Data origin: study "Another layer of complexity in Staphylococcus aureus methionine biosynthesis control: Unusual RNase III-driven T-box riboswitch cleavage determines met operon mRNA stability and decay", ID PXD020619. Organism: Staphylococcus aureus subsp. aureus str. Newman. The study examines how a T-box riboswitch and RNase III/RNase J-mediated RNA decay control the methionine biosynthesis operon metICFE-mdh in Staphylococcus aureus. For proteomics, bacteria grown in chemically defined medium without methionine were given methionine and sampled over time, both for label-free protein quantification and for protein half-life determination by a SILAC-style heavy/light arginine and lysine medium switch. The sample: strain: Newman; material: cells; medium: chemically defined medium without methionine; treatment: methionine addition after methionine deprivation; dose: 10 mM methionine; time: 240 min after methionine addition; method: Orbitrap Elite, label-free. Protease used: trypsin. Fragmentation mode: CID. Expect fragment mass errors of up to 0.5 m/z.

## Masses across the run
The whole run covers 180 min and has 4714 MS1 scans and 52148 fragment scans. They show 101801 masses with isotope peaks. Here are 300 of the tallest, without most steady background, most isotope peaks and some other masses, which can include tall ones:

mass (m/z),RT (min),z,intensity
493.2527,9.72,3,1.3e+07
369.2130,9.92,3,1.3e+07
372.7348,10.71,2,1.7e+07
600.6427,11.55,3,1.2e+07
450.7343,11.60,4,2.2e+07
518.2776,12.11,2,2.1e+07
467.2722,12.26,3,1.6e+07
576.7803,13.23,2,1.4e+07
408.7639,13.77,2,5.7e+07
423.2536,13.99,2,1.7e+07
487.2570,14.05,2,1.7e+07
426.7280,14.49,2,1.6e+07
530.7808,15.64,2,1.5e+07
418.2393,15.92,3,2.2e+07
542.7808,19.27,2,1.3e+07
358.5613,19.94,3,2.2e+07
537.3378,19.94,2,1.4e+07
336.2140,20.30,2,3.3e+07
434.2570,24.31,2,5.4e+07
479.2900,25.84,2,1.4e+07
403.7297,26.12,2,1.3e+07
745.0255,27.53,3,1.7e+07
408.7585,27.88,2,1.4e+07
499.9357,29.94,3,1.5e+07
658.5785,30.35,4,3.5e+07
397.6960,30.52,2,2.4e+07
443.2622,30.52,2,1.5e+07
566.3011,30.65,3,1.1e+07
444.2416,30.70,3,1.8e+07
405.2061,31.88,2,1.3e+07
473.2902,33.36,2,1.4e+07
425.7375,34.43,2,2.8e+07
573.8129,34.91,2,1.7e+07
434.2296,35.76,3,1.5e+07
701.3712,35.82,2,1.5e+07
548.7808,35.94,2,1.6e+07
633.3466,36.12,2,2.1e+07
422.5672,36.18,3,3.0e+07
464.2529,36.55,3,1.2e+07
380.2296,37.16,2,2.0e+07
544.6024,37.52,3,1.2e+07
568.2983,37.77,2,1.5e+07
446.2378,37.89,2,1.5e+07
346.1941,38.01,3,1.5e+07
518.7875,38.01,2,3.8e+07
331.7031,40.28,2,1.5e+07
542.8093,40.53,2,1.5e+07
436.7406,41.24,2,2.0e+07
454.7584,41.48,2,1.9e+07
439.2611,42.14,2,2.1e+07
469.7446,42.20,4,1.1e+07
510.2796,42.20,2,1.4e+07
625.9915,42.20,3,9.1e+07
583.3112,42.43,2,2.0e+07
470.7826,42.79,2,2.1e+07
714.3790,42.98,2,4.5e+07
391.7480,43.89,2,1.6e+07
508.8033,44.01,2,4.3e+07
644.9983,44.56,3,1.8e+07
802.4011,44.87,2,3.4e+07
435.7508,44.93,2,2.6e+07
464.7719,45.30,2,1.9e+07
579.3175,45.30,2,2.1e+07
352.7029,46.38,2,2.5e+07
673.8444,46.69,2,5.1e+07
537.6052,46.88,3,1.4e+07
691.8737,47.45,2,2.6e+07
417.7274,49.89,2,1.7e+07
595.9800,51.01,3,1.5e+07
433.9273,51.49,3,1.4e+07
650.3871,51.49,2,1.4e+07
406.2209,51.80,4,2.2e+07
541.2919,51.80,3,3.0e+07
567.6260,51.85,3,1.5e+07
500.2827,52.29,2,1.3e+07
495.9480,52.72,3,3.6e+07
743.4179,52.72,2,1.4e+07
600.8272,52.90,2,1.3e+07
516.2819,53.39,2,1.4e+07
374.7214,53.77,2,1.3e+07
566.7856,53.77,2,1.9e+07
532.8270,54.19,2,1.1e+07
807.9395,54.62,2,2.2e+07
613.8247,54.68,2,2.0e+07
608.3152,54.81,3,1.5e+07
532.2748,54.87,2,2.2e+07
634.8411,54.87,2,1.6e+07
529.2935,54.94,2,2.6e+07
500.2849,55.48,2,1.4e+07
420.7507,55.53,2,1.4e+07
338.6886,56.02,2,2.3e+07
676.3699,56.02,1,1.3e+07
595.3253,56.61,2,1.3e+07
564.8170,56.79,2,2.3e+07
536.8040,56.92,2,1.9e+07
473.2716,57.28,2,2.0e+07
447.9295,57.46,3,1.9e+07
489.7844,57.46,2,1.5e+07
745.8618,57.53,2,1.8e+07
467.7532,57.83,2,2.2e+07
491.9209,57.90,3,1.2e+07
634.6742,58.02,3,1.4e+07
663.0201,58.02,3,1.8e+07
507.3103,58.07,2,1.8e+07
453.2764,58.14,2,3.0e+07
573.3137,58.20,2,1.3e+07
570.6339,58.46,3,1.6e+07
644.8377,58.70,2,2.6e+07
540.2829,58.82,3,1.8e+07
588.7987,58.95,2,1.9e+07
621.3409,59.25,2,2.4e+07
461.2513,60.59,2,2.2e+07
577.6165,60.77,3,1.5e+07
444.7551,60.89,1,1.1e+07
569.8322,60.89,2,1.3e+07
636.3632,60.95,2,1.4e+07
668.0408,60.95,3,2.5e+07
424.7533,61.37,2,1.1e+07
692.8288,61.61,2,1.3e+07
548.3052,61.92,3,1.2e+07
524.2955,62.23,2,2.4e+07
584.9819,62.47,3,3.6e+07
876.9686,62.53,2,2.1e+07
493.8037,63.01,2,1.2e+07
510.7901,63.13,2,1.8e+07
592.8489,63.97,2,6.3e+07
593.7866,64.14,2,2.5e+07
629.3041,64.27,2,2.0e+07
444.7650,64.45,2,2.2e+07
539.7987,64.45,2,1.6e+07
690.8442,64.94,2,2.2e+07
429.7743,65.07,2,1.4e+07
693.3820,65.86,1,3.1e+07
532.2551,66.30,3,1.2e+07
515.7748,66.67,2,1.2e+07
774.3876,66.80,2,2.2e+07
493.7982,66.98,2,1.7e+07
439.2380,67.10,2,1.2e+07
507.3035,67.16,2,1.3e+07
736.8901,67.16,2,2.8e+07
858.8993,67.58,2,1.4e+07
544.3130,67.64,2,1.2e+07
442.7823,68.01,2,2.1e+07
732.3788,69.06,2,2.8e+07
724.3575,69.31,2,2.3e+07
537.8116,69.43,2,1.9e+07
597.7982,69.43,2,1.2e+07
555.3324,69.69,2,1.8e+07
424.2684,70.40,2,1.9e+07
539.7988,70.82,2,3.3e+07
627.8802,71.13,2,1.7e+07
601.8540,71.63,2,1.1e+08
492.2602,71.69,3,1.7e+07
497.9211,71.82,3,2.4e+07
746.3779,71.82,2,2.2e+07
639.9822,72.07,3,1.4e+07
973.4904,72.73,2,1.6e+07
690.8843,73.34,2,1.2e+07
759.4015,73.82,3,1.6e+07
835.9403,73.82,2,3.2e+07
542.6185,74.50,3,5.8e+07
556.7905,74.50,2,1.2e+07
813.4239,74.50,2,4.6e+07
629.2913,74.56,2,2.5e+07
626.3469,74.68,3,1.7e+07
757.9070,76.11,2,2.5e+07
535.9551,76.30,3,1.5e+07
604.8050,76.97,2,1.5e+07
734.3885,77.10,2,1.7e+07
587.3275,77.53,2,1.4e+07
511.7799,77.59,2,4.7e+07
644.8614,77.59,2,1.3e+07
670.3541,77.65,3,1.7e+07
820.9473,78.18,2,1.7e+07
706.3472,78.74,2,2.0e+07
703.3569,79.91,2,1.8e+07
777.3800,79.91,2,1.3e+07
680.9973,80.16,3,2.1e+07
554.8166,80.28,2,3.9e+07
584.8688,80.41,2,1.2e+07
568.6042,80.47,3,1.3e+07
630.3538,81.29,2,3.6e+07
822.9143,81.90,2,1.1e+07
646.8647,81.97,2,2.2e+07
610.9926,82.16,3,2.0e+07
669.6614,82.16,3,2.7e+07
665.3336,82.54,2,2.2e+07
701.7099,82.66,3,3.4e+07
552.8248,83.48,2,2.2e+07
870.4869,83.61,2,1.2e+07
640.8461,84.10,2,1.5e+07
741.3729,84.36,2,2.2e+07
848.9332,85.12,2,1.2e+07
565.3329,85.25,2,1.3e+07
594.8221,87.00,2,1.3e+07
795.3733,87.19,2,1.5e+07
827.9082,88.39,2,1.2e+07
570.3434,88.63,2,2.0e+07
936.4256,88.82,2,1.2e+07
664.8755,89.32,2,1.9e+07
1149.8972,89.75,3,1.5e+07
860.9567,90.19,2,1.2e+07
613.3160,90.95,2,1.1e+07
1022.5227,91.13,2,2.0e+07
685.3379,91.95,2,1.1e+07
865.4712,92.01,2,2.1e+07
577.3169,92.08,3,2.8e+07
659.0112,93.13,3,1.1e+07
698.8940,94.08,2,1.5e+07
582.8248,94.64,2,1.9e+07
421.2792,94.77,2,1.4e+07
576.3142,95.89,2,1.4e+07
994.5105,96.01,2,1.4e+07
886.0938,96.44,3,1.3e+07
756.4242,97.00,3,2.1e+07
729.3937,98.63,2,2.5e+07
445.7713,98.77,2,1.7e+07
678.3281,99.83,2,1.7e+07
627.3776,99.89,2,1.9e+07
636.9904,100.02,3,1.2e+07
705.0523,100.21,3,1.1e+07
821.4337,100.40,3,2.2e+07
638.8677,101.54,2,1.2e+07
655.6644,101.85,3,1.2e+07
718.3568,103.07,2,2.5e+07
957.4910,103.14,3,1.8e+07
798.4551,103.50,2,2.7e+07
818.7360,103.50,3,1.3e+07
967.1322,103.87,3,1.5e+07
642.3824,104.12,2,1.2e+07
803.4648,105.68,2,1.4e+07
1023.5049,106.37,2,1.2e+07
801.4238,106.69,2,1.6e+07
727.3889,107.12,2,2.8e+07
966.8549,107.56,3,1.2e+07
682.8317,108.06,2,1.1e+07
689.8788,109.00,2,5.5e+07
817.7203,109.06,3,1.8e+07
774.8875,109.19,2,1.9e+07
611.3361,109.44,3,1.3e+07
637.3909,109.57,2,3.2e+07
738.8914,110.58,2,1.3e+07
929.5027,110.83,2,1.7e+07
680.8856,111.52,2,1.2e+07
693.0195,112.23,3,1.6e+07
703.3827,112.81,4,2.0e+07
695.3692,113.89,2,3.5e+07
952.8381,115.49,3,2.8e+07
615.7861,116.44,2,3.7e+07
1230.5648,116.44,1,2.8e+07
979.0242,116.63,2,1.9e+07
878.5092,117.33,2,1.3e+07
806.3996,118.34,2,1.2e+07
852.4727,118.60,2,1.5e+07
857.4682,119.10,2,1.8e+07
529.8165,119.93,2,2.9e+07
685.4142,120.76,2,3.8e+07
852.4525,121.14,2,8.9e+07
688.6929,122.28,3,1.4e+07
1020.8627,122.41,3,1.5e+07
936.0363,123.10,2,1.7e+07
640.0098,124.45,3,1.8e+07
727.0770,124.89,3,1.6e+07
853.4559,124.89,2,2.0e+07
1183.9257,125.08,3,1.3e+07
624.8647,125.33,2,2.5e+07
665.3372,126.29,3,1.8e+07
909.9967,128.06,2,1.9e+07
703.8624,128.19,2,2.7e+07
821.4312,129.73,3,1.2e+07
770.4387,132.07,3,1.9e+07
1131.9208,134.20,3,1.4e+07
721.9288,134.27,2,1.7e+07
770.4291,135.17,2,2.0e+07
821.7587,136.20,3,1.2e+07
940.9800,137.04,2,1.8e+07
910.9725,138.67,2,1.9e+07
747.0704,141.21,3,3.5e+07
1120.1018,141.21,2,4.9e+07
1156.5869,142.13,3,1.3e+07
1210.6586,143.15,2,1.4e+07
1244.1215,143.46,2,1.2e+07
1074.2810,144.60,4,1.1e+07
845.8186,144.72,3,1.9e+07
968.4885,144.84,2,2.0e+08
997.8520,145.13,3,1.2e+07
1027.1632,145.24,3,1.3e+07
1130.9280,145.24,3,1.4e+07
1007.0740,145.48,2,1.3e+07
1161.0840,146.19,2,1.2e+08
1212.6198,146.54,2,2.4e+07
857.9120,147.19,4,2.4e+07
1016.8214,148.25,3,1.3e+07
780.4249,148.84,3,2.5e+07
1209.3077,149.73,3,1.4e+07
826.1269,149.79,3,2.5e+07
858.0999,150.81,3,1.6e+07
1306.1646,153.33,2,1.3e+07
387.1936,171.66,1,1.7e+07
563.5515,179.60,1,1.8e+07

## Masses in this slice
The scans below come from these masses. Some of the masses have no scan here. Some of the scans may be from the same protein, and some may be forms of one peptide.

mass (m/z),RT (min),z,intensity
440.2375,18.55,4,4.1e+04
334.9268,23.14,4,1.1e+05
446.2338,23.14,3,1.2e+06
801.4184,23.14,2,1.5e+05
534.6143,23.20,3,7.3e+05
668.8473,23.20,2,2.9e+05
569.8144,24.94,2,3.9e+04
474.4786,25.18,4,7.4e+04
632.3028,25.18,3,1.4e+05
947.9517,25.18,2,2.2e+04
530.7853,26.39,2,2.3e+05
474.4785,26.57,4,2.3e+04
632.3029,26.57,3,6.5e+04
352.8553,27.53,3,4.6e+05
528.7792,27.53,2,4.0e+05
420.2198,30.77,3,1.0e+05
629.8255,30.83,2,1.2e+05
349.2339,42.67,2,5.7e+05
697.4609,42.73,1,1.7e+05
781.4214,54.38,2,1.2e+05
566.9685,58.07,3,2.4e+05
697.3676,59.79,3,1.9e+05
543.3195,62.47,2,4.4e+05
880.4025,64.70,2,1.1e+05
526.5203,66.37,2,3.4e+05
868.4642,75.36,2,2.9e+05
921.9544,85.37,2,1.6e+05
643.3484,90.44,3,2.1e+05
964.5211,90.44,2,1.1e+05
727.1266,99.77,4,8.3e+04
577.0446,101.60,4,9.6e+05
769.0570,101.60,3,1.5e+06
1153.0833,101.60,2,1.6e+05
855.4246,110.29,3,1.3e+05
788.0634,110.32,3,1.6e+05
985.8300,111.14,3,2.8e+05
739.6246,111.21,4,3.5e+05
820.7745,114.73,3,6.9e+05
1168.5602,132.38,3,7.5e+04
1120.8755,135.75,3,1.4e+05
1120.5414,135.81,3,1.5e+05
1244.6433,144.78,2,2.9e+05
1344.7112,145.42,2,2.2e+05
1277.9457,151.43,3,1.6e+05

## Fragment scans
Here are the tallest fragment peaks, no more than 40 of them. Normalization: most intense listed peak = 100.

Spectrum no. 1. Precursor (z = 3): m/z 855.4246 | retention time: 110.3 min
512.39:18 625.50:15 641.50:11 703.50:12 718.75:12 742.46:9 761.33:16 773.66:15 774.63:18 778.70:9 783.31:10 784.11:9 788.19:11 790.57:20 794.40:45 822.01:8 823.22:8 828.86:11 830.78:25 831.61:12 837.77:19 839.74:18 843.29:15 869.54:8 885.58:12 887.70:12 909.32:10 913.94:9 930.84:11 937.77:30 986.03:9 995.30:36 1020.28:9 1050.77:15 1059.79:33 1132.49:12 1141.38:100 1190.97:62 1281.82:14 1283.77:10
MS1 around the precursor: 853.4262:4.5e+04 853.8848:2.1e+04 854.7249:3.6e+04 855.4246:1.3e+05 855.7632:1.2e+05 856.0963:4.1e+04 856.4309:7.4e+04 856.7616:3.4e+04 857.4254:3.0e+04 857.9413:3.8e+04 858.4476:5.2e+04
Annotation:
512.39  y4
625.50  y5
641.50  y10 2+
742.46  y12 2+
761.33  y19 3+
794.40  y20 3+
839.74  b15-H2O 2+
869.54  y7
909.32  y15 2+
913.94  b16 2+
937.77  y16 2+
995.30  y17 2+
1050.77  y18-H2O 2+
1059.79  y18 2+
1141.38  y19 2+ or b20 2+
1190.97  y20 2+
1281.82  y10
1283.77  b12
Best candidate: AIVYEN[Deamidated]GPHVTTPEWMLLPMHK (favoured)
Protein: Aerobic glycerol-3-phosphate dehydrogenase (glpD, Q99UH2), if the peptide is right

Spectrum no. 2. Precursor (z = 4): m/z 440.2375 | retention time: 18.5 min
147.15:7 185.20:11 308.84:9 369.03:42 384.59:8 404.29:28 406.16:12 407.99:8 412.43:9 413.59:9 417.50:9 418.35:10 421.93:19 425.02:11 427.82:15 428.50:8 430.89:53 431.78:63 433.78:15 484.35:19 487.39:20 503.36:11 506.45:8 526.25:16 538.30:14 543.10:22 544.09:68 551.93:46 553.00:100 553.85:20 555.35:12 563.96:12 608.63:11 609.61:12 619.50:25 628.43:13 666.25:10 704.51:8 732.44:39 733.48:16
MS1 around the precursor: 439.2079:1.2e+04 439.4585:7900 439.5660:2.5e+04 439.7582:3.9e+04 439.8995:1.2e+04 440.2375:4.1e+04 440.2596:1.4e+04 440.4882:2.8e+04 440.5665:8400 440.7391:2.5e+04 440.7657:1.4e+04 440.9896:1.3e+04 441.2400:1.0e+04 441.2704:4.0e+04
Annotation:
404.29  y3
406.16  b3
430.89  y7 2+
487.39  y8 2+
503.36  y4
526.25  b4-NH3
544.09  y13 3+
551.93  y9 2+
563.96  b9 2+
608.63  y10 2+
619.50  b10-H2O 2+
628.43  b10 2+
Best candidate: KYNHIELNNEVTKR (secure)
Protein: Ribonucleoside-diphosphate reductase (nrdE, A0A0H3KF30)

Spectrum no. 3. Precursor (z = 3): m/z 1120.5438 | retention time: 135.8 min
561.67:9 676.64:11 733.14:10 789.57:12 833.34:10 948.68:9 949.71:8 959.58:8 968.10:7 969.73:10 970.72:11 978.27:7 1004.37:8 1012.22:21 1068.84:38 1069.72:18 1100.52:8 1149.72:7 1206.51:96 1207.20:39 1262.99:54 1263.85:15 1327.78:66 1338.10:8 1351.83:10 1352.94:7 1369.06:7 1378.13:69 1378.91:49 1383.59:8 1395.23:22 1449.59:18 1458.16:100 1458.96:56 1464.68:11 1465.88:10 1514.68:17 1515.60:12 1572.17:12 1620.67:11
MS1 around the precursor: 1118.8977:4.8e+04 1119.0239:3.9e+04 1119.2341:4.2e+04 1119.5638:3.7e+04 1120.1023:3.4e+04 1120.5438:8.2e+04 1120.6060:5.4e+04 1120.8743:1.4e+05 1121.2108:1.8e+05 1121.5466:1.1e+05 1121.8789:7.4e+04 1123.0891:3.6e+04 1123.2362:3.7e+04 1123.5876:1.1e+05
Annotation:
676.64  y11 2+
733.14  y12 2+
789.57  y6
833.34  y14 2+
959.58  y8
1012.22  y17 2+
1068.84  y18 2+
1206.51  y20 2+
1262.99  y21 2+
1351.83  y11
1352.94  y11 iso1
1369.06  y23-H2O 2+
1378.13  y23 2+
1458.16  y24 2+
1464.68  y12
1514.68  y25 2+
Best candidate: MSNLC[Carbamidomethyl]TEIFQLQETSIINDYGIEDEIKR (secure)
Protein: Ribonucleoside-diphosphate reductase (nrdE, A0A0H3KF30)

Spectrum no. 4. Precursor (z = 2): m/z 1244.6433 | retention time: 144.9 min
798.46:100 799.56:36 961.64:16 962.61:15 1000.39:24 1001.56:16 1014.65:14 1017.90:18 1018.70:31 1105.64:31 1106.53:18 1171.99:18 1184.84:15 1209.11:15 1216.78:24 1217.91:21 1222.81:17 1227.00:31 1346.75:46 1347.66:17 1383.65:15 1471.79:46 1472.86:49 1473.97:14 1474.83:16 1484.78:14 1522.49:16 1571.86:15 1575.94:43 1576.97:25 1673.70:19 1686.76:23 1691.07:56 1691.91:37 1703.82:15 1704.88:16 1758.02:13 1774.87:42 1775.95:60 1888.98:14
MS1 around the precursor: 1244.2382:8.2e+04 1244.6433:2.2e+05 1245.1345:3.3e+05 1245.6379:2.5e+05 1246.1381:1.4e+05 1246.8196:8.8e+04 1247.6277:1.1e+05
Annotation:
798.46  y6
799.56  y6 iso1
961.64  y7
1014.65  b9
1018.70  y8
1105.64  y9
1106.53  y9 iso1
1216.78  y10-NH3
1217.91  y10-NH3 iso1
1346.75  y11
1347.66  y11 iso1
1383.65  b12
1474.83  y12
1575.94  y13
1576.97  y13 iso1
1691.07  b15
1691.91  b15 iso1
1703.82  y14
1704.88  y14 iso1
1758.02  y15-NH3
1774.87  y15
Best candidate: EMLNLIAQTQLQSGYPYLMFK (probable)
Protein: Ribonucleoside-diphosphate reductase (nrdE, A0A0H3KF30)

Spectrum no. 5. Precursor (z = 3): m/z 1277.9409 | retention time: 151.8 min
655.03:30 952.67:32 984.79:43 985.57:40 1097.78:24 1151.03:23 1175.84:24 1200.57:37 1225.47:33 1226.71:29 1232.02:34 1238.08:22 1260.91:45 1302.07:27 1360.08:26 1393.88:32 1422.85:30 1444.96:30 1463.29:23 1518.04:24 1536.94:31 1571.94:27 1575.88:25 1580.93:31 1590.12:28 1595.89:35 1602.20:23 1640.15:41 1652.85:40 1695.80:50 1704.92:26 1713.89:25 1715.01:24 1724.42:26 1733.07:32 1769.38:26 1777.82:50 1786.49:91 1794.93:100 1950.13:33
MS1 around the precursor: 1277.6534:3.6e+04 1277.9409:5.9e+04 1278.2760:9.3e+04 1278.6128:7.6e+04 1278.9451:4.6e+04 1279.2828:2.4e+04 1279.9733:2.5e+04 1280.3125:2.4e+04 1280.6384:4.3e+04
Annotation:
984.79  y8
1097.78  y9
1238.08  y22-H2O 2+
1595.89  b14
1640.15  b30 2+
1794.93  b32 2+
Best candidate: MNPLAQSLNEQLQQSN[Deamidated]ATAFTMLSDLGQNMFYPK (outside chance); MNPLAQSLNEQLQQSNATAFTMLSDLGQN[Deamidated]MFYPK (outside chance); MNPLAQSLNEQLQQSNATAFTMLSDLGQ[Deamidated]NMFYPK (outside chance)
Positional isomers that this scan does not fully resolve.
Protein: Aspartate transaminase (NWMN_1871, A0A0H3K9C1), if the peptide is right

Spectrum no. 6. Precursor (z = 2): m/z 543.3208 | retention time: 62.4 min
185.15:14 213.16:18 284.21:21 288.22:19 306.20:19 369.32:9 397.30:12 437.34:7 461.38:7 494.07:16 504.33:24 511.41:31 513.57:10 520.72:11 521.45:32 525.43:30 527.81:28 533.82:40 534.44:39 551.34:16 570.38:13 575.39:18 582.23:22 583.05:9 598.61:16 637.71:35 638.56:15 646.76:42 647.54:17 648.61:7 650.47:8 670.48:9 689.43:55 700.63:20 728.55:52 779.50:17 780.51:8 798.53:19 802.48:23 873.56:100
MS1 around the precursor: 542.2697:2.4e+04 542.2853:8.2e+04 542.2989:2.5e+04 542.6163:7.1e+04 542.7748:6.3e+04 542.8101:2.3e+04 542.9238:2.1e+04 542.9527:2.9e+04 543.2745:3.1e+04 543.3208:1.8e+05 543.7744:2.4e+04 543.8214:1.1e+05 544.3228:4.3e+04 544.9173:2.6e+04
Annotation:
185.15  a2
213.16  b2
284.21  b3
288.22  y2
369.32  a4
397.30  b4
437.34  y8 2+
494.07  y9 2+
504.33  y4
511.41  b5
533.82  p-H2O 2+
575.39  y5
689.43  y6
798.53  b8
802.48  y7
873.56  y8
Best candidate: VIALNATDIR (secure)
Protein: Aspartate transaminase (NWMN_1871, A0A0H3K9C1)

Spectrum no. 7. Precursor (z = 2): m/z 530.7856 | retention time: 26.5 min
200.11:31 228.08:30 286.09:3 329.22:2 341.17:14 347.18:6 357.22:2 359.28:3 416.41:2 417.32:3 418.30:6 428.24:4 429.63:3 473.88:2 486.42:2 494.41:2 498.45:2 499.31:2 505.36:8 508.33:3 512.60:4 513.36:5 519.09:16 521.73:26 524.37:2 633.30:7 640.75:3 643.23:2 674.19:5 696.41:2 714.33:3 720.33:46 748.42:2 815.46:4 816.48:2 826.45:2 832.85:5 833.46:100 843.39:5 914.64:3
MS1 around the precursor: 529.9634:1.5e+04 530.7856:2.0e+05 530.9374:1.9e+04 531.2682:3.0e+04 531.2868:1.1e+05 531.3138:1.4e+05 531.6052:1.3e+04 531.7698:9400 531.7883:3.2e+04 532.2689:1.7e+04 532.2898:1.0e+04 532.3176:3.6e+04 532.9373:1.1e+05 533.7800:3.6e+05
Annotation:
200.11  a2
228.08  b2
329.22  y3-H2O
341.17  b3
347.18  y3
417.32  y8 2+
418.30  y4
428.24  b4
473.88  y9 2+
505.36  y5
521.73  p-H2O 2+
633.30  y6
643.23  b6
696.41  b7-H2O
714.33  b7
720.33  y7
826.45  b8-NH3
833.46  y8
843.39  b8
Best candidate: [Carbamidomethyl]-GILSQSAEAK (favoured)
Protein: Aspartate transaminase (NWMN_1871, A0A0H3K9C1), if the peptide is right

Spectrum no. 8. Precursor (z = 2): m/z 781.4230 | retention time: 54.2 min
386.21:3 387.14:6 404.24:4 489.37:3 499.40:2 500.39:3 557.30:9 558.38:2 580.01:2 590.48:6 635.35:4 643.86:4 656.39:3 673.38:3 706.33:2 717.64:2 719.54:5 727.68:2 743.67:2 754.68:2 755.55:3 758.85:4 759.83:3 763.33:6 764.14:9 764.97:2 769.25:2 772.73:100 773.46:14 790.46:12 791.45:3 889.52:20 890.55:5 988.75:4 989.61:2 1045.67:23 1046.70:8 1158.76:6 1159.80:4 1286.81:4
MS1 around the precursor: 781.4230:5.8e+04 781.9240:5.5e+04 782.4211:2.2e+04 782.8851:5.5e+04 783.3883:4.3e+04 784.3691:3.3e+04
Annotation:
386.21  b3-H2O
404.24  b3
499.40  b4-H2O
500.39  b4-NH3
557.30  b5-NH3
558.38  b5-NH3 iso1
590.48  y5
643.86  y12 2+
656.39  b6-NH3
673.38  b6
717.64  y13 2+
719.54  y6
755.55  b7-NH3
772.73  p-H2O 2+
790.46  y7
791.45  y7 iso1
889.52  y8
890.55  y8 iso1
988.75  y9
989.61  y9 iso1
1045.67  y10
1046.70  y10 iso1
1158.76  y11
1159.80  y11 iso1
1286.81  y12
Best candidate: QFQIGVVAETGKER (secure)
Protein: Aerobic glycerol-3-phosphate dehydrogenase (glpD, Q99UH2)

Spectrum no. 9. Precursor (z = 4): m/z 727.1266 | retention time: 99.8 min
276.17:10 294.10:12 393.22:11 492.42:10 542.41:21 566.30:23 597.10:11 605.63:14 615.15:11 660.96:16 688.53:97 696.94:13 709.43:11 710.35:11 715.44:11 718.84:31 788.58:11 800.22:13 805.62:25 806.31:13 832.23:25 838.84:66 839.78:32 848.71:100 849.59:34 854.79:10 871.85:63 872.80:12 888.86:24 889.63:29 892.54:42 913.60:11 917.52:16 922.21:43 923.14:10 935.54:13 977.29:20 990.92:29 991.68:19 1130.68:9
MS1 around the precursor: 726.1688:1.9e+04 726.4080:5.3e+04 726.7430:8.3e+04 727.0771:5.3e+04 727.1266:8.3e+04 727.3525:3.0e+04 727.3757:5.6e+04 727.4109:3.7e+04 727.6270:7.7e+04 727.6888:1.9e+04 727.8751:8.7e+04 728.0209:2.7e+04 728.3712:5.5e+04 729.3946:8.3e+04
Annotation:
393.22  b4
492.42  b5
605.63  b6
688.53  y6-NH3
800.22  y14 2+
838.84  y22 3+
848.71  b8 or y15 2+
871.85  y23 3+
888.86  b17 2+
892.54  b24 3+
917.52  y24 3+ or b9-H2O
922.21  y16 2+
935.54  b9
977.29  y17-H2O 2+
1130.68  y9
Best candidate: GVHVVIDQSKFPLGQAVYFDTEKDGR (secure)
Protein: Aerobic glycerol-3-phosphate dehydrogenase (glpD, Q99UH2)

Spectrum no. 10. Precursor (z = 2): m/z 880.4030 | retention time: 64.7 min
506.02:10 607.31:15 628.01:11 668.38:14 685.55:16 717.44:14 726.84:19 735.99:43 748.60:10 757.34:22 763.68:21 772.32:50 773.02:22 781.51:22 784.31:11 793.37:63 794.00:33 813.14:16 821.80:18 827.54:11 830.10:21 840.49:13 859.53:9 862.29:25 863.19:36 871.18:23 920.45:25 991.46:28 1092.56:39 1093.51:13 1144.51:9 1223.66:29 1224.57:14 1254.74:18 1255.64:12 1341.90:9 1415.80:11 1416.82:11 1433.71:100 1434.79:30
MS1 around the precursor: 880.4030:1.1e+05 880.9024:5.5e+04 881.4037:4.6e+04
Annotation:
628.01  b11 2+
668.38  b6
717.44  y13 2+
735.99  b13 2+
757.34  y7
781.51  y14 2+
793.37  b14 2+
830.10  y15 2+
840.49  b8
920.45  y8
991.46  y9
1092.56  y10
1093.51  y10 iso1
1223.66  y11
1224.57  y11 iso1
1254.74  b11
1255.64  b11 iso1
1433.71  y13
1434.79  y13 iso1
Best candidate: TPQPIMTAYNHSEN[Deamidated]GV (probable)
Protein: Uncharacterized protein (NWMN_0354, A0A0H3KAT0)

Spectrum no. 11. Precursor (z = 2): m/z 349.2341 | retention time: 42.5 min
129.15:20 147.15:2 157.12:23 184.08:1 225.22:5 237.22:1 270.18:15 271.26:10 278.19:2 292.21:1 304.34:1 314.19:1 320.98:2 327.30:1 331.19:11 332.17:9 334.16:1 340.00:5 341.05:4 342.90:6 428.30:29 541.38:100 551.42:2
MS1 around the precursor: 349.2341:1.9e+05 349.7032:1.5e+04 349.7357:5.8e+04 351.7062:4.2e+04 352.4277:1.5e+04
Annotation:
129.15  a2 or y1-H2O
147.15  y1
157.12  b2
270.18  b3
320.98  y6 2+
331.19  y3
428.30  y4
541.38  y5
551.42  b6
Best candidate: GVLPIAK (secure)
Protein: Ribonucleoside-diphosphate reductase (nrdE, A0A0H3KF30)

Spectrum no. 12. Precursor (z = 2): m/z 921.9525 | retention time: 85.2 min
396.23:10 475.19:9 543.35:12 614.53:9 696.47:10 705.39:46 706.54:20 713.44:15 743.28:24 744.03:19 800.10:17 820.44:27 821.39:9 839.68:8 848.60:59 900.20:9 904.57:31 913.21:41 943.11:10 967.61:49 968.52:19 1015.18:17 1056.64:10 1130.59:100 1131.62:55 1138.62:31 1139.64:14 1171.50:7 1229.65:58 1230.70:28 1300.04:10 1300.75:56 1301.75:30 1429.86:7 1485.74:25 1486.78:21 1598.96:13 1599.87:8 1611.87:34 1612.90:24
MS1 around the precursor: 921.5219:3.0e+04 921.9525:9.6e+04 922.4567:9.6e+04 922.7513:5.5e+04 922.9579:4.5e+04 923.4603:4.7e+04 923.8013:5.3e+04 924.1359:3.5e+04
Annotation:
475.19  y4
543.35  b5
614.53  b6
696.47  b7-NH3
705.39  y6
706.54  y6 iso1
713.44  b7
743.28  y13 2+
800.10  y14 2+
820.44  y7
821.39  y7 iso1
839.68  y15-H2O 2+
848.60  y15 2+
913.21  p-H2O 2+
967.61  y8
968.52  y8 iso1
1130.59  y9
1131.62  y9 iso1
1138.62  b10
1139.64  b10 iso1
1229.65  y10
1230.70  y10 iso1
1300.75  y11
1301.75  y11 iso1
1485.74  y13
1486.78  y13 iso1
1598.96  y14
1599.87  y14 iso1
1611.87  b14
1612.90  b14 iso1
Best candidate: FPLGQAVYFDTEKDGR (secure)
Protein: Aerobic glycerol-3-phosphate dehydrogenase (glpD, Q99UH2)

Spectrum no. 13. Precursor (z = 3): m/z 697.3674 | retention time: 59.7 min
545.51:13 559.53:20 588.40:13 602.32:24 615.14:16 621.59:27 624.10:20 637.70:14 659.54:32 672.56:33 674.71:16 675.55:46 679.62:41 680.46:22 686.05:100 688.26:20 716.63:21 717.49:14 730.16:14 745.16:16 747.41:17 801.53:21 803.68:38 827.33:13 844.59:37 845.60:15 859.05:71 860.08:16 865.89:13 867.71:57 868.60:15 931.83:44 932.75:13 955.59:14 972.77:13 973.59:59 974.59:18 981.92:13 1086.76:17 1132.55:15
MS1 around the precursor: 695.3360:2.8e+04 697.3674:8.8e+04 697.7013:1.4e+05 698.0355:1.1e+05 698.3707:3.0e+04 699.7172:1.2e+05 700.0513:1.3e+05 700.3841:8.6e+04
Annotation:
559.53  b9 2+
602.32  y5
621.59  y15 3+
624.10  b10 2+
659.54  y16 3+
672.56  y11 2+
688.26  b11 2+
716.63  y6
730.16  y12 2+
745.16  b12 2+
747.41  b6
801.53  b13 2+
803.68  y13 2+
844.59  y7
845.60  y7 iso1
865.89  b14 2+
867.71  y14 2+
931.83  y15 2+
972.77  b16 2+
973.59  y8
974.59  y8 iso1
1086.76  y9
Best candidate: NNKQFDKEIEQNIQTLK (secure)
Protein: Aspartate transaminase (NWMN_1871, A0A0H3K9C1)

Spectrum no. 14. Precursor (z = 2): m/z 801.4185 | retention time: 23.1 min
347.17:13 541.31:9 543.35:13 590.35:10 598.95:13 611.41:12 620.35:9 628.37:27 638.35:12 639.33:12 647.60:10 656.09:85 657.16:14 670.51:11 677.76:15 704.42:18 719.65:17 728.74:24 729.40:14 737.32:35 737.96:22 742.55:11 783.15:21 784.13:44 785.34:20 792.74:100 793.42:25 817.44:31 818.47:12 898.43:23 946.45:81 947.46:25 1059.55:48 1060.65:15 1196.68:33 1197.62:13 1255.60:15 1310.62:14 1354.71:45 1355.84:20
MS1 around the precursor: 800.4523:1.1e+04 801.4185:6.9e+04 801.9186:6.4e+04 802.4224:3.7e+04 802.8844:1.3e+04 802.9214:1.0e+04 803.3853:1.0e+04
Annotation:
347.17  y3
543.35  b4
590.35  y5
598.95  y10 2+
628.37  a5
638.35  b5-H2O
656.09  y11 2+
704.42  y6
737.32  y12 2+
792.74  p-H2O 2+
817.44  y7
818.47  y7 iso1
898.43  b7
946.45  y8
947.46  y8 iso1
1059.55  y9
1060.65  y9 iso1
1196.68  y10
1197.62  y10 iso1
1255.60  b10
1310.62  y11
1354.71  b11
1355.84  b11 iso1
Best candidate: KYNHIELNNEVTK (secure)
Protein: Ribonucleoside-diphosphate reductase (nrdE, A0A0H3KF30)

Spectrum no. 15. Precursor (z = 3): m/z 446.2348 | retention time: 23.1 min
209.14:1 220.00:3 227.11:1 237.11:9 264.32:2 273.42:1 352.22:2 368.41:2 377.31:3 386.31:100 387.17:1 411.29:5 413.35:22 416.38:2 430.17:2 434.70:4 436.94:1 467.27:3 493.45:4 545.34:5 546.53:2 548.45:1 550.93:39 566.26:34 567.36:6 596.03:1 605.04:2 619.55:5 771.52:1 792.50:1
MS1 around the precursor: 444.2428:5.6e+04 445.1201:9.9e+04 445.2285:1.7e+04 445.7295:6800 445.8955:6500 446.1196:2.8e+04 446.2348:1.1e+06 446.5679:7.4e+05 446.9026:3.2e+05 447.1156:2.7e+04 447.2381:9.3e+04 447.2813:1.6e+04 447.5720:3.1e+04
Annotation:
237.11  b2
352.22  b3
377.31  y6-H2O 2+
386.31  y6 2+
413.35  y10 3+
493.45  y8 2+
545.34  y4
546.53  y4 iso1
550.93  y9 2+
566.26  b5
567.36  b5 iso1
619.55  y10 2+
Best candidate: VHDVDPEELRK (secure)
Protein: Aspartate transaminase (NWMN_1871, A0A0H3K9C1)

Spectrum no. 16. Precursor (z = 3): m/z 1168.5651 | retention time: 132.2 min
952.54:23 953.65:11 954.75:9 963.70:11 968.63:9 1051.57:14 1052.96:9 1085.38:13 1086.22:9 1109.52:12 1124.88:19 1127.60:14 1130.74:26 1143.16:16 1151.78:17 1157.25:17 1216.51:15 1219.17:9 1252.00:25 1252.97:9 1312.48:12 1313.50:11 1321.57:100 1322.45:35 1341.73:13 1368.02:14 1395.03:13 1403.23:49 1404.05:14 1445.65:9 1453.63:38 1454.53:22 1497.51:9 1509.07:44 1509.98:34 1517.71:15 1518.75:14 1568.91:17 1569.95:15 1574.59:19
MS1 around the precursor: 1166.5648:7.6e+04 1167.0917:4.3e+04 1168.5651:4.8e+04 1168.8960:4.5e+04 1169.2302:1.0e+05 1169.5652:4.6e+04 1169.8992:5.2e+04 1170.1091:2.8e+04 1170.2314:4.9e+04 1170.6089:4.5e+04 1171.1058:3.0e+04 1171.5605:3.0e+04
Annotation:
1085.38  y19 2+
1130.74  y30 3+
1143.16  y20 2+
1216.51  y21 2+
1321.57  y23 2+
1403.23  y24 2+
1453.63  y25 2+
1517.71  y26 2+
1574.59  y27 2+
Best candidate: NGANLQTYPIFDKDGHYTTDSLVEALQSYN[Deamidated]K (outside chance); NGANLQTYPIFDKDGHYTTDSLVEALQ[Deamidated]SYNK (outside chance)
Positional isomers that this scan does not fully resolve.
Protein: Aspartate transaminase (NWMN_1871, A0A0H3K9C1), if the peptide is right

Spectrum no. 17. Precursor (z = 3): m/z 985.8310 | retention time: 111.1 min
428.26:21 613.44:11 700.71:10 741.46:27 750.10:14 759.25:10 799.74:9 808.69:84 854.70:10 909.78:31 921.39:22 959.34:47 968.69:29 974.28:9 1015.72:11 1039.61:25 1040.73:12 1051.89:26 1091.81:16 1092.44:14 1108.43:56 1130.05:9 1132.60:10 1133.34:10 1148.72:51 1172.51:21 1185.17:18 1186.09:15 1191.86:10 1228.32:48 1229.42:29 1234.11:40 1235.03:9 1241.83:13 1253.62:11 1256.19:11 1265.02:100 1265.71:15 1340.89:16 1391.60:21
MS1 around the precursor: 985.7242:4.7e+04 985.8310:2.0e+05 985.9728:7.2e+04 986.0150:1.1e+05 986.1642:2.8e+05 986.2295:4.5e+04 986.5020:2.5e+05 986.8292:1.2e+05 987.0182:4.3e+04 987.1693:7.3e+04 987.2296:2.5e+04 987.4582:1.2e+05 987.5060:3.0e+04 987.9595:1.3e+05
Annotation:
428.26  y4
613.44  y6
741.46  y7
750.10  b14-H2O 2+
759.25  b14 2+
808.69  b15 2+
854.70  y8
909.78  b17 2+
959.34  b18 2+
968.69  y9
1039.61  y10
1040.73  y10 iso1
1051.89  b20 2+
1108.43  b21 2+
1132.60  b10
1172.51  b22 2+
1253.62  y12
1265.02  b24 2+
1340.89  y13
1391.60  b27 2+
Best candidate: FRDSVHSGMDALTVVSDVANIQNAPGVR (probable)
Protein: Ribonucleoside-diphosphate reductase (nrdE, A0A0H3KF30)

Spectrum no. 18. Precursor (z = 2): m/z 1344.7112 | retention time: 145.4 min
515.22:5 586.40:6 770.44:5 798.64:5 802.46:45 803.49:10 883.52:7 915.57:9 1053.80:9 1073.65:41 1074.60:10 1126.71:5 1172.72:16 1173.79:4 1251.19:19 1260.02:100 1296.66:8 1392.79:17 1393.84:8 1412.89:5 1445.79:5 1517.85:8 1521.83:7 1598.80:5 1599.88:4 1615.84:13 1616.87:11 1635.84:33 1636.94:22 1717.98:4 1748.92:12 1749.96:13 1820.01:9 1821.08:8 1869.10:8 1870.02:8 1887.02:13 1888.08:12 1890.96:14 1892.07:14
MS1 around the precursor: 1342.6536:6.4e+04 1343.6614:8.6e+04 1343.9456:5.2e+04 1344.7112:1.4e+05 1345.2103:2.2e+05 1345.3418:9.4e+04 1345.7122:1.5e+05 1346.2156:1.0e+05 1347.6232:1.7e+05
Annotation:
586.40  b6
770.44  a8
798.64  b8
802.46  y7
803.49  y7 iso1
915.57  y8
1053.80  b11
1073.65  y10
1074.60  y10 iso1
1172.72  y11
1173.79  y11 iso1
1260.02  y24 2+
1296.66  b13
1392.79  y13
1393.84  y13 iso1
1521.83  y14
1598.80  b16-NH3
1599.88  b16-NH3 iso1
1615.84  b16
1616.87  b16 iso1
1635.84  y15
1636.94  y15 iso1
1748.92  y16
1749.96  y16 iso1
1820.01  y17
1821.08  y17 iso1
1869.10  b19-H2O
1887.02  b19
1888.08  b19 iso1
1890.96  y18
1892.07  y18 iso1
Best candidate: AVPGFNVIAAINEGYVGTLPMNEALK (probable)
Protein: Uncharacterized protein SAV1409 (SAV1409, Q99U78)

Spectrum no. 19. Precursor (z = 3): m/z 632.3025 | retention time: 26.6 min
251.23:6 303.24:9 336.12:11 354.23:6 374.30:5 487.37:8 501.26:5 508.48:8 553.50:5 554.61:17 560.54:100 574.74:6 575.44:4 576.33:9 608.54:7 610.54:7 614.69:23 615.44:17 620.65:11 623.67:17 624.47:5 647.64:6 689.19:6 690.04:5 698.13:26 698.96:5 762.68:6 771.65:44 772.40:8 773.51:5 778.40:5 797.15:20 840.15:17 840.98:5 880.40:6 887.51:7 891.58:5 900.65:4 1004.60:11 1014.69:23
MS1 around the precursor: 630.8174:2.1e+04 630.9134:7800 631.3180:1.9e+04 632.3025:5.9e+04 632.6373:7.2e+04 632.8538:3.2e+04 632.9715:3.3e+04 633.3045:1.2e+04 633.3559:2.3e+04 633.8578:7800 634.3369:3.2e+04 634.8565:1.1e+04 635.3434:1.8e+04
Annotation:
251.23  b4 2+
303.24  y3
336.12  b3-H2O
354.23  b3
501.26  b4
508.48  y9 2+
560.54  y14 3+
647.64  y11 2+
698.13  y12 2+
771.65  y13 2+
797.15  b13 2+
840.15  y14 2+
880.40  b7
887.51  y8
Best candidate: SEHFTYDKNQQVN[Deamidated]GVK (probable); SEHFTYDKN[Deamidated]QQVNGVK (outside chance)
Positional isomers that this scan does not fully resolve.
Protein: Aerobic glycerol-3-phosphate dehydrogenase (glpD, Q99UH2)

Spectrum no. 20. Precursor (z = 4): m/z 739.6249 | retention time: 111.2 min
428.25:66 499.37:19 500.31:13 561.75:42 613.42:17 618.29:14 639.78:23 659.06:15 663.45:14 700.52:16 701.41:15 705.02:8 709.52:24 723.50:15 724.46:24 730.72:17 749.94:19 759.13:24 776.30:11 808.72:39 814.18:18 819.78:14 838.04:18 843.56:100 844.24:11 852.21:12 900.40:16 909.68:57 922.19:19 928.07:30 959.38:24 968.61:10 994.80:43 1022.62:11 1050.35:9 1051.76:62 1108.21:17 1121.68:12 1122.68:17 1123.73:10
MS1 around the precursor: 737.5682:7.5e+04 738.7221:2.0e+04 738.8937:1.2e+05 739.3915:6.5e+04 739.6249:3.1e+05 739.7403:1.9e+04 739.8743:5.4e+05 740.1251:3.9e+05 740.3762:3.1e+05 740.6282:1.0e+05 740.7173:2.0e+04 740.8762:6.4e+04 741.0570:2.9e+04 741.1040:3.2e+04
The same neutral mass as scan 17, at another charge and at about the same time. The peaks in common include scan 17's b14 2+, b15 2+, b17 2+, b18 2+, b20 2+, y4, y6 and y9.
Annotation:
428.25  y4
499.37  y5
613.42  y6
659.06  b12 2+
709.52  b13 2+
723.50  y7-H2O
724.46  y7-NH3 or b6-H2O
749.94  b14-H2O 2+
759.13  b14 2+
808.72  b15 2+
852.21  b16 2+
909.68  b17 2+
928.07  b27 3+
959.38  b18 2+
968.61  y9
994.80  b19 2+
1022.62  y10-NH3
1051.76  b20 2+
1121.68  y11-NH3
Best candidate: FRDSVHSGMDALTVVSDVANIQNAPGVR (secure)
Protein: Ribonucleoside-diphosphate reductase (nrdE, A0A0H3KF30)

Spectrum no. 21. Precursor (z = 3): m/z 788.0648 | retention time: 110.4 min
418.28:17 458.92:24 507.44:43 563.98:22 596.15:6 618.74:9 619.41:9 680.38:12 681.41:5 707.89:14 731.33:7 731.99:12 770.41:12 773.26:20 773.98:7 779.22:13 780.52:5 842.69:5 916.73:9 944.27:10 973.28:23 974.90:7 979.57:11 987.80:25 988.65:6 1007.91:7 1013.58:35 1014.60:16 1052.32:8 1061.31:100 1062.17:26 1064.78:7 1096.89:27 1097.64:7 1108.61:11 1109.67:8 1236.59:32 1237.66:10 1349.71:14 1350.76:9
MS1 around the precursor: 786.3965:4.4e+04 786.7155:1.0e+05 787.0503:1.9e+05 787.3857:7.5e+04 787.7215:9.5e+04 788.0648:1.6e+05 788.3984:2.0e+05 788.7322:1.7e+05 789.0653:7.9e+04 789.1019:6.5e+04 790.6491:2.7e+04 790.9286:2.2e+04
Annotation:
418.28  y4
458.92  y8 2+
507.44  y9 2+
563.98  y10 2+
618.74  b10 2+
680.38  y6
681.41  y6 iso1
707.89  y18 3+
731.33  y19 3+
944.27  y16 2+
973.28  b16 2+
987.80  y17 2+
1013.58  y9
1014.60  y9 iso1
1061.31  y18 2+
1096.89  y19 2+
1108.61  b19 2+ or y10-H2O
1236.59  b10
1237.66  b10 iso1
1349.71  b11
1350.76  b11 iso1
Best candidate: [Carbamidomethyl]-IAFSC[Carbamidomethyl]VEKEDIPHVFDSIAK (favoured)
Protein: Aspartate transaminase (NWMN_1871, A0A0H3K9C1), if the peptide is right

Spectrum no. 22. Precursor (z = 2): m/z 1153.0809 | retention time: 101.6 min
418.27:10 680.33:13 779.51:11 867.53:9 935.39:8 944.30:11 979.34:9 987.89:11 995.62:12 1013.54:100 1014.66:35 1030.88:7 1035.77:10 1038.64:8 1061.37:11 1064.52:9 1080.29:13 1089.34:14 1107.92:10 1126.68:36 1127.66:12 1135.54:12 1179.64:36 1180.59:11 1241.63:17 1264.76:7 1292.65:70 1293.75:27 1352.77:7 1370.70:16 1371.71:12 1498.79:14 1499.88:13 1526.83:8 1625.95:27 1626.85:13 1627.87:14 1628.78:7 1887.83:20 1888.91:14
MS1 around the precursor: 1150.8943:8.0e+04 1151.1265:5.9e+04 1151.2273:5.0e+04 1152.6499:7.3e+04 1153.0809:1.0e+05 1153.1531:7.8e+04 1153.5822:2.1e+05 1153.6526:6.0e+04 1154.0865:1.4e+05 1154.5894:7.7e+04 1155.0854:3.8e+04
Annotation:
418.27  y4
680.33  y6
779.51  y7
935.39  b8
944.30  y16 2+ or b16 2+
987.89  b17 2+ or y17 2+
995.62  y9-H2O
1013.54  y9
1014.66  y9 iso1
1061.37  y18 2+
1064.52  b9
1080.29  b19 2+
1126.68  y10
1127.66  y10 iso1
1179.64  b10
1180.59  b10 iso1
1241.63  y11
1264.76  a11
1292.65  b11
1293.75  b11 iso1
1352.77  y12-H2O
1370.70  y12
1498.79  y13
1499.88  y13 iso1
1526.83  b13
1625.95  b14
1626.85  b14 iso1
1627.87  y14
1628.78  y14 iso1
1887.83  b16
1888.91  b16 iso1
Best candidate: IAFSC[Carbamidomethyl]VEKEDIPHVFDSIAK (secure)
Protein: Aspartate transaminase (NWMN_1871, A0A0H3K9C1)

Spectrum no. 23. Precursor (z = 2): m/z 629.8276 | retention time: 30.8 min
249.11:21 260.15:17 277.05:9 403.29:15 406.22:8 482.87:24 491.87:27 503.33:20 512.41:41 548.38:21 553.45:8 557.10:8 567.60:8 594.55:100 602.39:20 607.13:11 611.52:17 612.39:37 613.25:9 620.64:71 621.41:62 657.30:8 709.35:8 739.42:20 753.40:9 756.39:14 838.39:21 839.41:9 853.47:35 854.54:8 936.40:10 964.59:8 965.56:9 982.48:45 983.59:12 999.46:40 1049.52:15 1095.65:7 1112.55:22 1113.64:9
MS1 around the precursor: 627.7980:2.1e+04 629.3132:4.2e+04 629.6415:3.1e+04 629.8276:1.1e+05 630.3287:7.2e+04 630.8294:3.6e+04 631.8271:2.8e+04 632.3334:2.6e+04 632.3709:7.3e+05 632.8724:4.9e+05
Annotation:
249.11  a2
260.15  y2
277.05  b2
406.22  b3
482.87  y8-H2O 2+
491.87  y8 2+
503.33  y4
557.10  b9 2+
602.39  y5
620.64  p-H2O 2+
657.30  b5
739.42  y6
756.39  b6
853.47  y7
854.54  y7 iso1
964.59  y8-H2O
965.56  y8-NH3
982.48  y8
983.59  y8 iso1
999.46  b8
1112.55  b9
1113.64  b9 iso1
Best candidate: YLENHVNELK (secure)
Protein: Chromosome partioning ParB family protein (NWMN_0353, A0A0H3K6W9)

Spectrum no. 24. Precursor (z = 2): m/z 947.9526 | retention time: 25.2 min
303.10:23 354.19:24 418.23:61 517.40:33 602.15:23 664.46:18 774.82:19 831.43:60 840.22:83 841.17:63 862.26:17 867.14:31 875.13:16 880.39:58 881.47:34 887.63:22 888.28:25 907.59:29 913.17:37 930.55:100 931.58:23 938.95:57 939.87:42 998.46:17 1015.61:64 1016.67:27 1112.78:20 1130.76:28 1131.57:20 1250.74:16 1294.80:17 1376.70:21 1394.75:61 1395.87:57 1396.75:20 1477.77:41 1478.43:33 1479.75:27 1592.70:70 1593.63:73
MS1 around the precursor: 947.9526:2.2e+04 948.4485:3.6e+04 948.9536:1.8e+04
The same neutral mass as scan 19, at another charge. The peaks in common include that scan's b3, b7, y3, y8 and y14 2+.
Annotation:
303.10  y3
354.19  b3
418.23  y4
517.40  y5
602.15  b5
840.22  y14 2+
862.26  b7-H2O
875.13  b15 2+
880.39  b7
881.47  b7 iso1
887.63  y8
938.95  p-H2O 2+
1015.61  y9
1016.67  y9 iso1
1130.76  y10
1131.57  y10 iso1
1250.74  b10
1376.70  y12-H2O
1394.75  y12
1395.87  y12 iso1
1477.77  b12
1592.70  b13
1593.63  b13 iso1
Best candidate: SEHFTYDKNQQVN[Deamidated]GVK (secure)
Protein: Aerobic glycerol-3-phosphate dehydrogenase (glpD, Q99UH2)

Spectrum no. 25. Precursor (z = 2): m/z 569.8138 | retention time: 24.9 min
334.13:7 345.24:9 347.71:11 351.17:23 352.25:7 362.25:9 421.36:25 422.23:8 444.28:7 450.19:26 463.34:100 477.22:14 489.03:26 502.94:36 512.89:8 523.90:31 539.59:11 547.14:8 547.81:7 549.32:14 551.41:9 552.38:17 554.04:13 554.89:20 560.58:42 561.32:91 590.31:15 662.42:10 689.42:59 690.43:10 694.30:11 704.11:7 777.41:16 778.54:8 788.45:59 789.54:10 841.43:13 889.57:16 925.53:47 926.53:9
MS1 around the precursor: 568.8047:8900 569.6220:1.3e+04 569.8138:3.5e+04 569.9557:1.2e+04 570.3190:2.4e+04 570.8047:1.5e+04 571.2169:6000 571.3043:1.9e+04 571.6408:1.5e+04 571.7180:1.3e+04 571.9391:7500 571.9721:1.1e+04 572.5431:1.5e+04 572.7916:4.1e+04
Annotation:
334.13  b3-NH3
345.24  y6 2+ or y3-NH3
351.17  b3
352.25  b3 iso1
362.25  y3
444.28  b8-H2O 2+
450.19  b4
463.34  y8 2+
477.22  y4
512.89  y9 2+
549.32  b5
560.58  p-H2O 2+
590.31  y5
662.42  b6
689.42  y6
690.43  y6 iso1
777.41  b7
778.54  b7 iso1
788.45  y7
789.54  y7 iso1
925.53  y8
926.53  y8 iso1
Best candidate: [Carbamidomethyl]-GVHVVIDQSK (favoured)
Protein: Aerobic glycerol-3-phosphate dehydrogenase (glpD, Q99UH2), if the peptide is right

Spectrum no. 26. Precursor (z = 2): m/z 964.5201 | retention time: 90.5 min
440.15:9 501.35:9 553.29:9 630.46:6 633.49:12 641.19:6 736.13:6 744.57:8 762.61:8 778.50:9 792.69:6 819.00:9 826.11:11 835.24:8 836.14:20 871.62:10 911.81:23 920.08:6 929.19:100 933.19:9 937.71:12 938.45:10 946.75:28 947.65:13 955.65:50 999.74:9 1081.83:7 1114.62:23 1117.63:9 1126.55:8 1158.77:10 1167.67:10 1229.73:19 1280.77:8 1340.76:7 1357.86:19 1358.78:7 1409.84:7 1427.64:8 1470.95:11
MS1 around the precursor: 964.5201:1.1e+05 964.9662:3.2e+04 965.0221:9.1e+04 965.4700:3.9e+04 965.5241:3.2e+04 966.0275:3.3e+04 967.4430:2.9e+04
Annotation:
440.15  b4-H2O
501.35  y4
553.29  b5-H2O
630.46  y5
736.13  y12 2+
778.50  b13 2+
792.69  y13 2+
835.24  b14 2+
836.14  y14 2+
871.62  y7
929.19  b8
955.65  p-H2O 2+
999.74  y8
1114.62  y9
1167.67  b10-H2O
1229.73  y10
1280.77  b11-H2O
1340.76  y11-NH3
1357.86  y11
1358.78  y11 iso1
1409.84  b12-H2O
1427.64  b12
1470.95  y12
Best candidate: EQSLLQDDKQIEQIIK (secure)
Protein: Uncharacterized protein SAV1409 (SAV1409, Q99U78)

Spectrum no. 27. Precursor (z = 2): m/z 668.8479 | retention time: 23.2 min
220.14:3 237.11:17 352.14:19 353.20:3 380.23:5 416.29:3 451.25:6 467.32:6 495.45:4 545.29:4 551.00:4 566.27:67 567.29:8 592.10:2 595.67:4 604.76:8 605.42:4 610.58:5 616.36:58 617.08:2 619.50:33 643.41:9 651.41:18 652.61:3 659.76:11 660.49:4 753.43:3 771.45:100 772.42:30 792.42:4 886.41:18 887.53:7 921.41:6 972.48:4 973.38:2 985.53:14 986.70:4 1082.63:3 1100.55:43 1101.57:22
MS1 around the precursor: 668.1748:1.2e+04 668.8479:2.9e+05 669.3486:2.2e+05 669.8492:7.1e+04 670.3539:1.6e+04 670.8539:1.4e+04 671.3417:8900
The same neutral mass as scan 15, at another charge and at about the same time. Shared peaks include scan 15's b2, b3, b5, y4, y9 2+ and y10 2+.
Annotation:
220.14  b2-NH3
237.11  b2
352.14  b3
353.20  b3 iso1
416.29  y3
451.25  b4
545.29  y4
551.00  y9 2+
566.27  b5
567.29  b5 iso1
619.50  y10 2+
659.76  p-H2O 2+
753.43  y6-H2O
771.45  y6
772.42  y6 iso1
792.42  b7
886.41  y7
887.53  y7 iso1
921.41  b8
985.53  y8
986.70  y8 iso1
1082.63  y9-H2O
1100.55  y9
1101.57  y9 iso1
Best candidate: VHDVDPEELRK (secure)
Protein: Aspartate transaminase (NWMN_1871, A0A0H3K9C1)

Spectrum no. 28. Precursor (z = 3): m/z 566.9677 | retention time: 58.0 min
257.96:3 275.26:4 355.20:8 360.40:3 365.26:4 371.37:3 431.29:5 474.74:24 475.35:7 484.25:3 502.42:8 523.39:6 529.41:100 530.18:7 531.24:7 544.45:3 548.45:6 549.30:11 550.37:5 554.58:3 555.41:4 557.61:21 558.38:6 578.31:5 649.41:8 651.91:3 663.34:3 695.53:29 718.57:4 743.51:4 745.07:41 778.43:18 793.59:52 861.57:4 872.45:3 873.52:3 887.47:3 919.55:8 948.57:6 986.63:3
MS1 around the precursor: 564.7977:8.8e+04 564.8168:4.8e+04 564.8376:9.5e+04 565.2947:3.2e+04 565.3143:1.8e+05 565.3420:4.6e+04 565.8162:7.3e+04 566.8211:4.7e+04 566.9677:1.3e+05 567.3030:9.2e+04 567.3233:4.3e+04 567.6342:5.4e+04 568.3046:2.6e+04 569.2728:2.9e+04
Annotation:
275.26  y2
529.41  y14 3+
651.91  y11 2+
695.53  y12 2+
718.57  y6
745.07  y13 2+
793.59  y14 2+
Best candidate: IPVSVEENIDNVDKK (probable)
Protein: Uncharacterized protein (NWMN_0354, A0A0H3KAT0)

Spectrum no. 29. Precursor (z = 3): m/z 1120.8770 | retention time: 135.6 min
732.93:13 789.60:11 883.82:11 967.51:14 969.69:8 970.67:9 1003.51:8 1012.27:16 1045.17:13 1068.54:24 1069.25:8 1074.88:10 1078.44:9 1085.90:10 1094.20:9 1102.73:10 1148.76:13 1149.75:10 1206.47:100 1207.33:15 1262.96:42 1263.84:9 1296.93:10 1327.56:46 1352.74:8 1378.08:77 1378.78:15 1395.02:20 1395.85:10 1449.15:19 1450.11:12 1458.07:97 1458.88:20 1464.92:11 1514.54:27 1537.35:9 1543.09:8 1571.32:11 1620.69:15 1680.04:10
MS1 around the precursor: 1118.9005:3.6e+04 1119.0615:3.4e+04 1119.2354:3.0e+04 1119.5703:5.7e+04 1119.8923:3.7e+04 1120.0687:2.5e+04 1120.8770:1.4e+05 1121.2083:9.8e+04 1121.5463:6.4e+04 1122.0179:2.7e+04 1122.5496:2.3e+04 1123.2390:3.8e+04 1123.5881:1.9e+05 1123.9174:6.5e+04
Annotation:
732.93  y12 2+
789.60  y6 or y13 2+
883.82  y15 2+
1012.27  y17 2+
1068.54  y18 2+ or a9
1078.44  b9-H2O
1206.47  y20 2+ or b10-H2O
1262.96  y21 2+
1327.56  y22 2+
1378.08  y23 2+
1458.07  y24 2+
1464.92  y12
1514.54  y25 2+
1571.32  y26 2+
Best candidate: MSNLC[Carbamidomethyl]TEIFQLQETSIINDYGIEDEIKR selected as M+1 (uncertain); MSNLC[Carbamidomethyl]TEIFQ[Deamidated]LQETSIINDYGIEDEIKR (outside chance); MSNLC[Carbamidomethyl]TEIFQLQETSIIN[Deamidated]DYGIEDEIKR (outside chance); MSNLC[Carbamidomethyl]TEIFQLQ[Deamidated]ETSIINDYGIEDEIKR (outside chance)
Protein: Ribonucleoside-diphosphate reductase (nrdE, A0A0H3KF30)

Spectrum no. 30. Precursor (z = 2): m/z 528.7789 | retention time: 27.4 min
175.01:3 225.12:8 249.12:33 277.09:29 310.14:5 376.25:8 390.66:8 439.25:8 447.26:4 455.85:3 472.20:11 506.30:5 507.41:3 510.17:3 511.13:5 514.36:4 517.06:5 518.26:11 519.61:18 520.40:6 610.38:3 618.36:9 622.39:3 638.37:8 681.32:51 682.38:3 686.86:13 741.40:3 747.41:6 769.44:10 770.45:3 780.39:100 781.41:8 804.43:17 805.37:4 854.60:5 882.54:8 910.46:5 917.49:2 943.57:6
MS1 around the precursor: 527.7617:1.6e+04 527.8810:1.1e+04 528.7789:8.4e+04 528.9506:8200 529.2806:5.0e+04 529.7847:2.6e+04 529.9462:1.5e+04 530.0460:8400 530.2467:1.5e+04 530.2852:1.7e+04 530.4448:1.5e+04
Annotation:
249.12  a2
277.09  b2
310.14  y2
376.25  b3
390.66  y6 2+
447.26  y3
472.20  y7 2+
518.26  y4
519.61  p-H2O 2+
610.38  b5
681.32  y5
682.38  y5 iso1
747.41  b6
780.39  y6
781.41  y6 iso1
910.46  b7
943.57  y7
Best candidate: LYVYAHYK (secure)
Protein: Ribonucleoside-diphosphate reductase (nrdE, A0A0H3KF30)

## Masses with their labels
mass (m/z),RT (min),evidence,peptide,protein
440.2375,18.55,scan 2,KYNHIELNNEVTKR,nrdE
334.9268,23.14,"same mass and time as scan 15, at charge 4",VHDVDPEELRK,Aspartate transaminase (A0A0H3K9C1)
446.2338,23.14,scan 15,VHDVDPEELRK,Aspartate transaminase (A0A0H3K9C1)
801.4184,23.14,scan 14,KYNHIELNNEVTK,nrdE
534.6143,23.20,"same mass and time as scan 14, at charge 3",KYNHIELNNEVTK,nrdE
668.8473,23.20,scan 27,VHDVDPEELRK,Aspartate transaminase (A0A0H3K9C1)
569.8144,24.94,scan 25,[Carbamidomethyl]-GVHVVIDQSK (uncertain),"glpD, if the peptide is right"
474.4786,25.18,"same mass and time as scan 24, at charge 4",SEHFTYDKNQQVN[Deamidated]GVK,glpD
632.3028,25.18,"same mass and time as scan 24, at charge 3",SEHFTYDKNQQVN[Deamidated]GVK,glpD
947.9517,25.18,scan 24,SEHFTYDKNQQVN[Deamidated]GVK,glpD
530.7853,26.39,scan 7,[Carbamidomethyl]-GILSQSAEAK (uncertain),"Aspartate transaminase (A0A0H3K9C1), if the peptide is right"
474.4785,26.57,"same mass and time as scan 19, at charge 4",SEHFTYDKNQQVN[Deamidated]GVK (site uncertain),glpD
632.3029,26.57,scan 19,SEHFTYDKNQQVN[Deamidated]GVK (site uncertain),glpD
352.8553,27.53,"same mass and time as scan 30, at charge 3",LYVYAHYK,nrdE
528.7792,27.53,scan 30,LYVYAHYK,nrdE
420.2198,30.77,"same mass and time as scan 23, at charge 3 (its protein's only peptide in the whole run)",YLENHVNELK,Chromosome partioning ParB family protein (A0A0H3K6W9) (rests on one peptide)
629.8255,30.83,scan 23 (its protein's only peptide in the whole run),YLENHVNELK,Chromosome partioning ParB family protein (A0A0H3K6W9) (rests on one peptide)
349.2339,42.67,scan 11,GVLPIAK,nrdE
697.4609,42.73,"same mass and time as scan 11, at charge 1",GVLPIAK,nrdE
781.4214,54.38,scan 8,QFQIGVVAETGKER,glpD
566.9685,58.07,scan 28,IPVSVEENIDNVDKK,Uncharacterized protein (A0A0H3KAT0)
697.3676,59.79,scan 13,NNKQFDKEIEQNIQTLK,Aspartate transaminase (A0A0H3K9C1)
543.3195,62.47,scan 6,VIALNATDIR,Aspartate transaminase (A0A0H3K9C1)
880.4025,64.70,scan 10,TPQPIMTAYNHSEN[Deamidated]GV,Uncharacterized protein (A0A0H3KAT0)
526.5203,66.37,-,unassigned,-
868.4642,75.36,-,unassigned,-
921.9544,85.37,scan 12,FPLGQAVYFDTEKDGR,glpD
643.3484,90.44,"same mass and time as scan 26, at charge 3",EQSLLQDDKQIEQIIK,SAV1409
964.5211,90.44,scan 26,EQSLLQDDKQIEQIIK,SAV1409
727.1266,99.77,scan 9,GVHVVIDQSKFPLGQAVYFDTEKDGR,glpD
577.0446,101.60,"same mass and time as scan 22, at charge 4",IAFSC[Carbamidomethyl]VEKEDIPHVFDSIAK,Aspartate transaminase (A0A0H3K9C1)
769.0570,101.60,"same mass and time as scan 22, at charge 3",IAFSC[Carbamidomethyl]VEKEDIPHVFDSIAK,Aspartate transaminase (A0A0H3K9C1)
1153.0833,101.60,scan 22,IAFSC[Carbamidomethyl]VEKEDIPHVFDSIAK,Aspartate transaminase (A0A0H3K9C1)
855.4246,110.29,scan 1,AIVYEN[Deamidated]GPHVTTPEWMLLPMHK (uncertain),"glpD, if the peptide is right"
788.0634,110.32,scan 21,[Carbamidomethyl]-IAFSC[Carbamidomethyl]VEKEDIPHVFDSIAK (uncertain),"Aspartate transaminase (A0A0H3K9C1), if the peptide is right"
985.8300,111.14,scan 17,FRDSVHSGMDALTVVSDVANIQNAPGVR,nrdE
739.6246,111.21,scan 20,FRDSVHSGMDALTVVSDVANIQNAPGVR,nrdE
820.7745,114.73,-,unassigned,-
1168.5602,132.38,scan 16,NGANLQTYPIFDKDGHYTTDSLVEALQSYN[Deamidated]K (only a guess),"Aspartate transaminase (A0A0H3K9C1), if the peptide is right"
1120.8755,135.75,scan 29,MSNLC[Carbamidomethyl]TEIFQLQETSIINDYGIEDEIKR selected as M+1 (modification uncertain),nrdE
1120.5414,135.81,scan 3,MSNLC[Carbamidomethyl]TEIFQLQETSIINDYGIEDEIKR,nrdE
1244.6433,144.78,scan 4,EMLNLIAQTQLQSGYPYLMFK,nrdE
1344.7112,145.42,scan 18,AVPGFNVIAAINEGYVGTLPMNEALK,SAV1409
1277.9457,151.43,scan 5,MNPLAQSLNEQLQQSN[Deamidated]ATAFTMLSDLGQNMFYPK (only a guess),"Aspartate transaminase (A0A0H3K9C1), if the peptide is right"

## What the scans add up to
- Scans 2, 3, 4, 11, 14, 17, 20, 29 and 30: 7 peptides of Ribonucleoside-diphosphate reductase (nrdE, A0A0H3KF30). These scans cover residues 25-38, 240-246, 359-379, 396-423, 443-470 and 688-695 of its 718 residues.
- Scans 6, 13, 15, 22 and 27: 4 peptides of Aspartate transaminase (NWMN_1871, A0A0H3K9C1). These scans cover residues 323-339, 373-383 and 393-422 of its 428 residues. Scans 5, 7, 16 and 21 may belong here too.
- Scans 8, 9, 12, 19 and 24: 4 peptides of Aerobic glycerol-3-phosphate dehydrogenase (glpD, Q99UH2). These scans cover residues 74-87, 194-209 and 254-279 of its 557 residues. Scans 1 and 25 may belong here too.
- Scans 10 and 28: 2 peptides of Uncharacterized protein (NWMN_0354, A0A0H3KAT0). These scans cover residues 197-211 and 278-293 of its 293 residues.
- Scans 18 and 26: 2 peptides of Uncharacterized protein SAV1409 (SAV1409, Q99U78). These scans cover residues 136-161 and 183-198 of its 263 residues.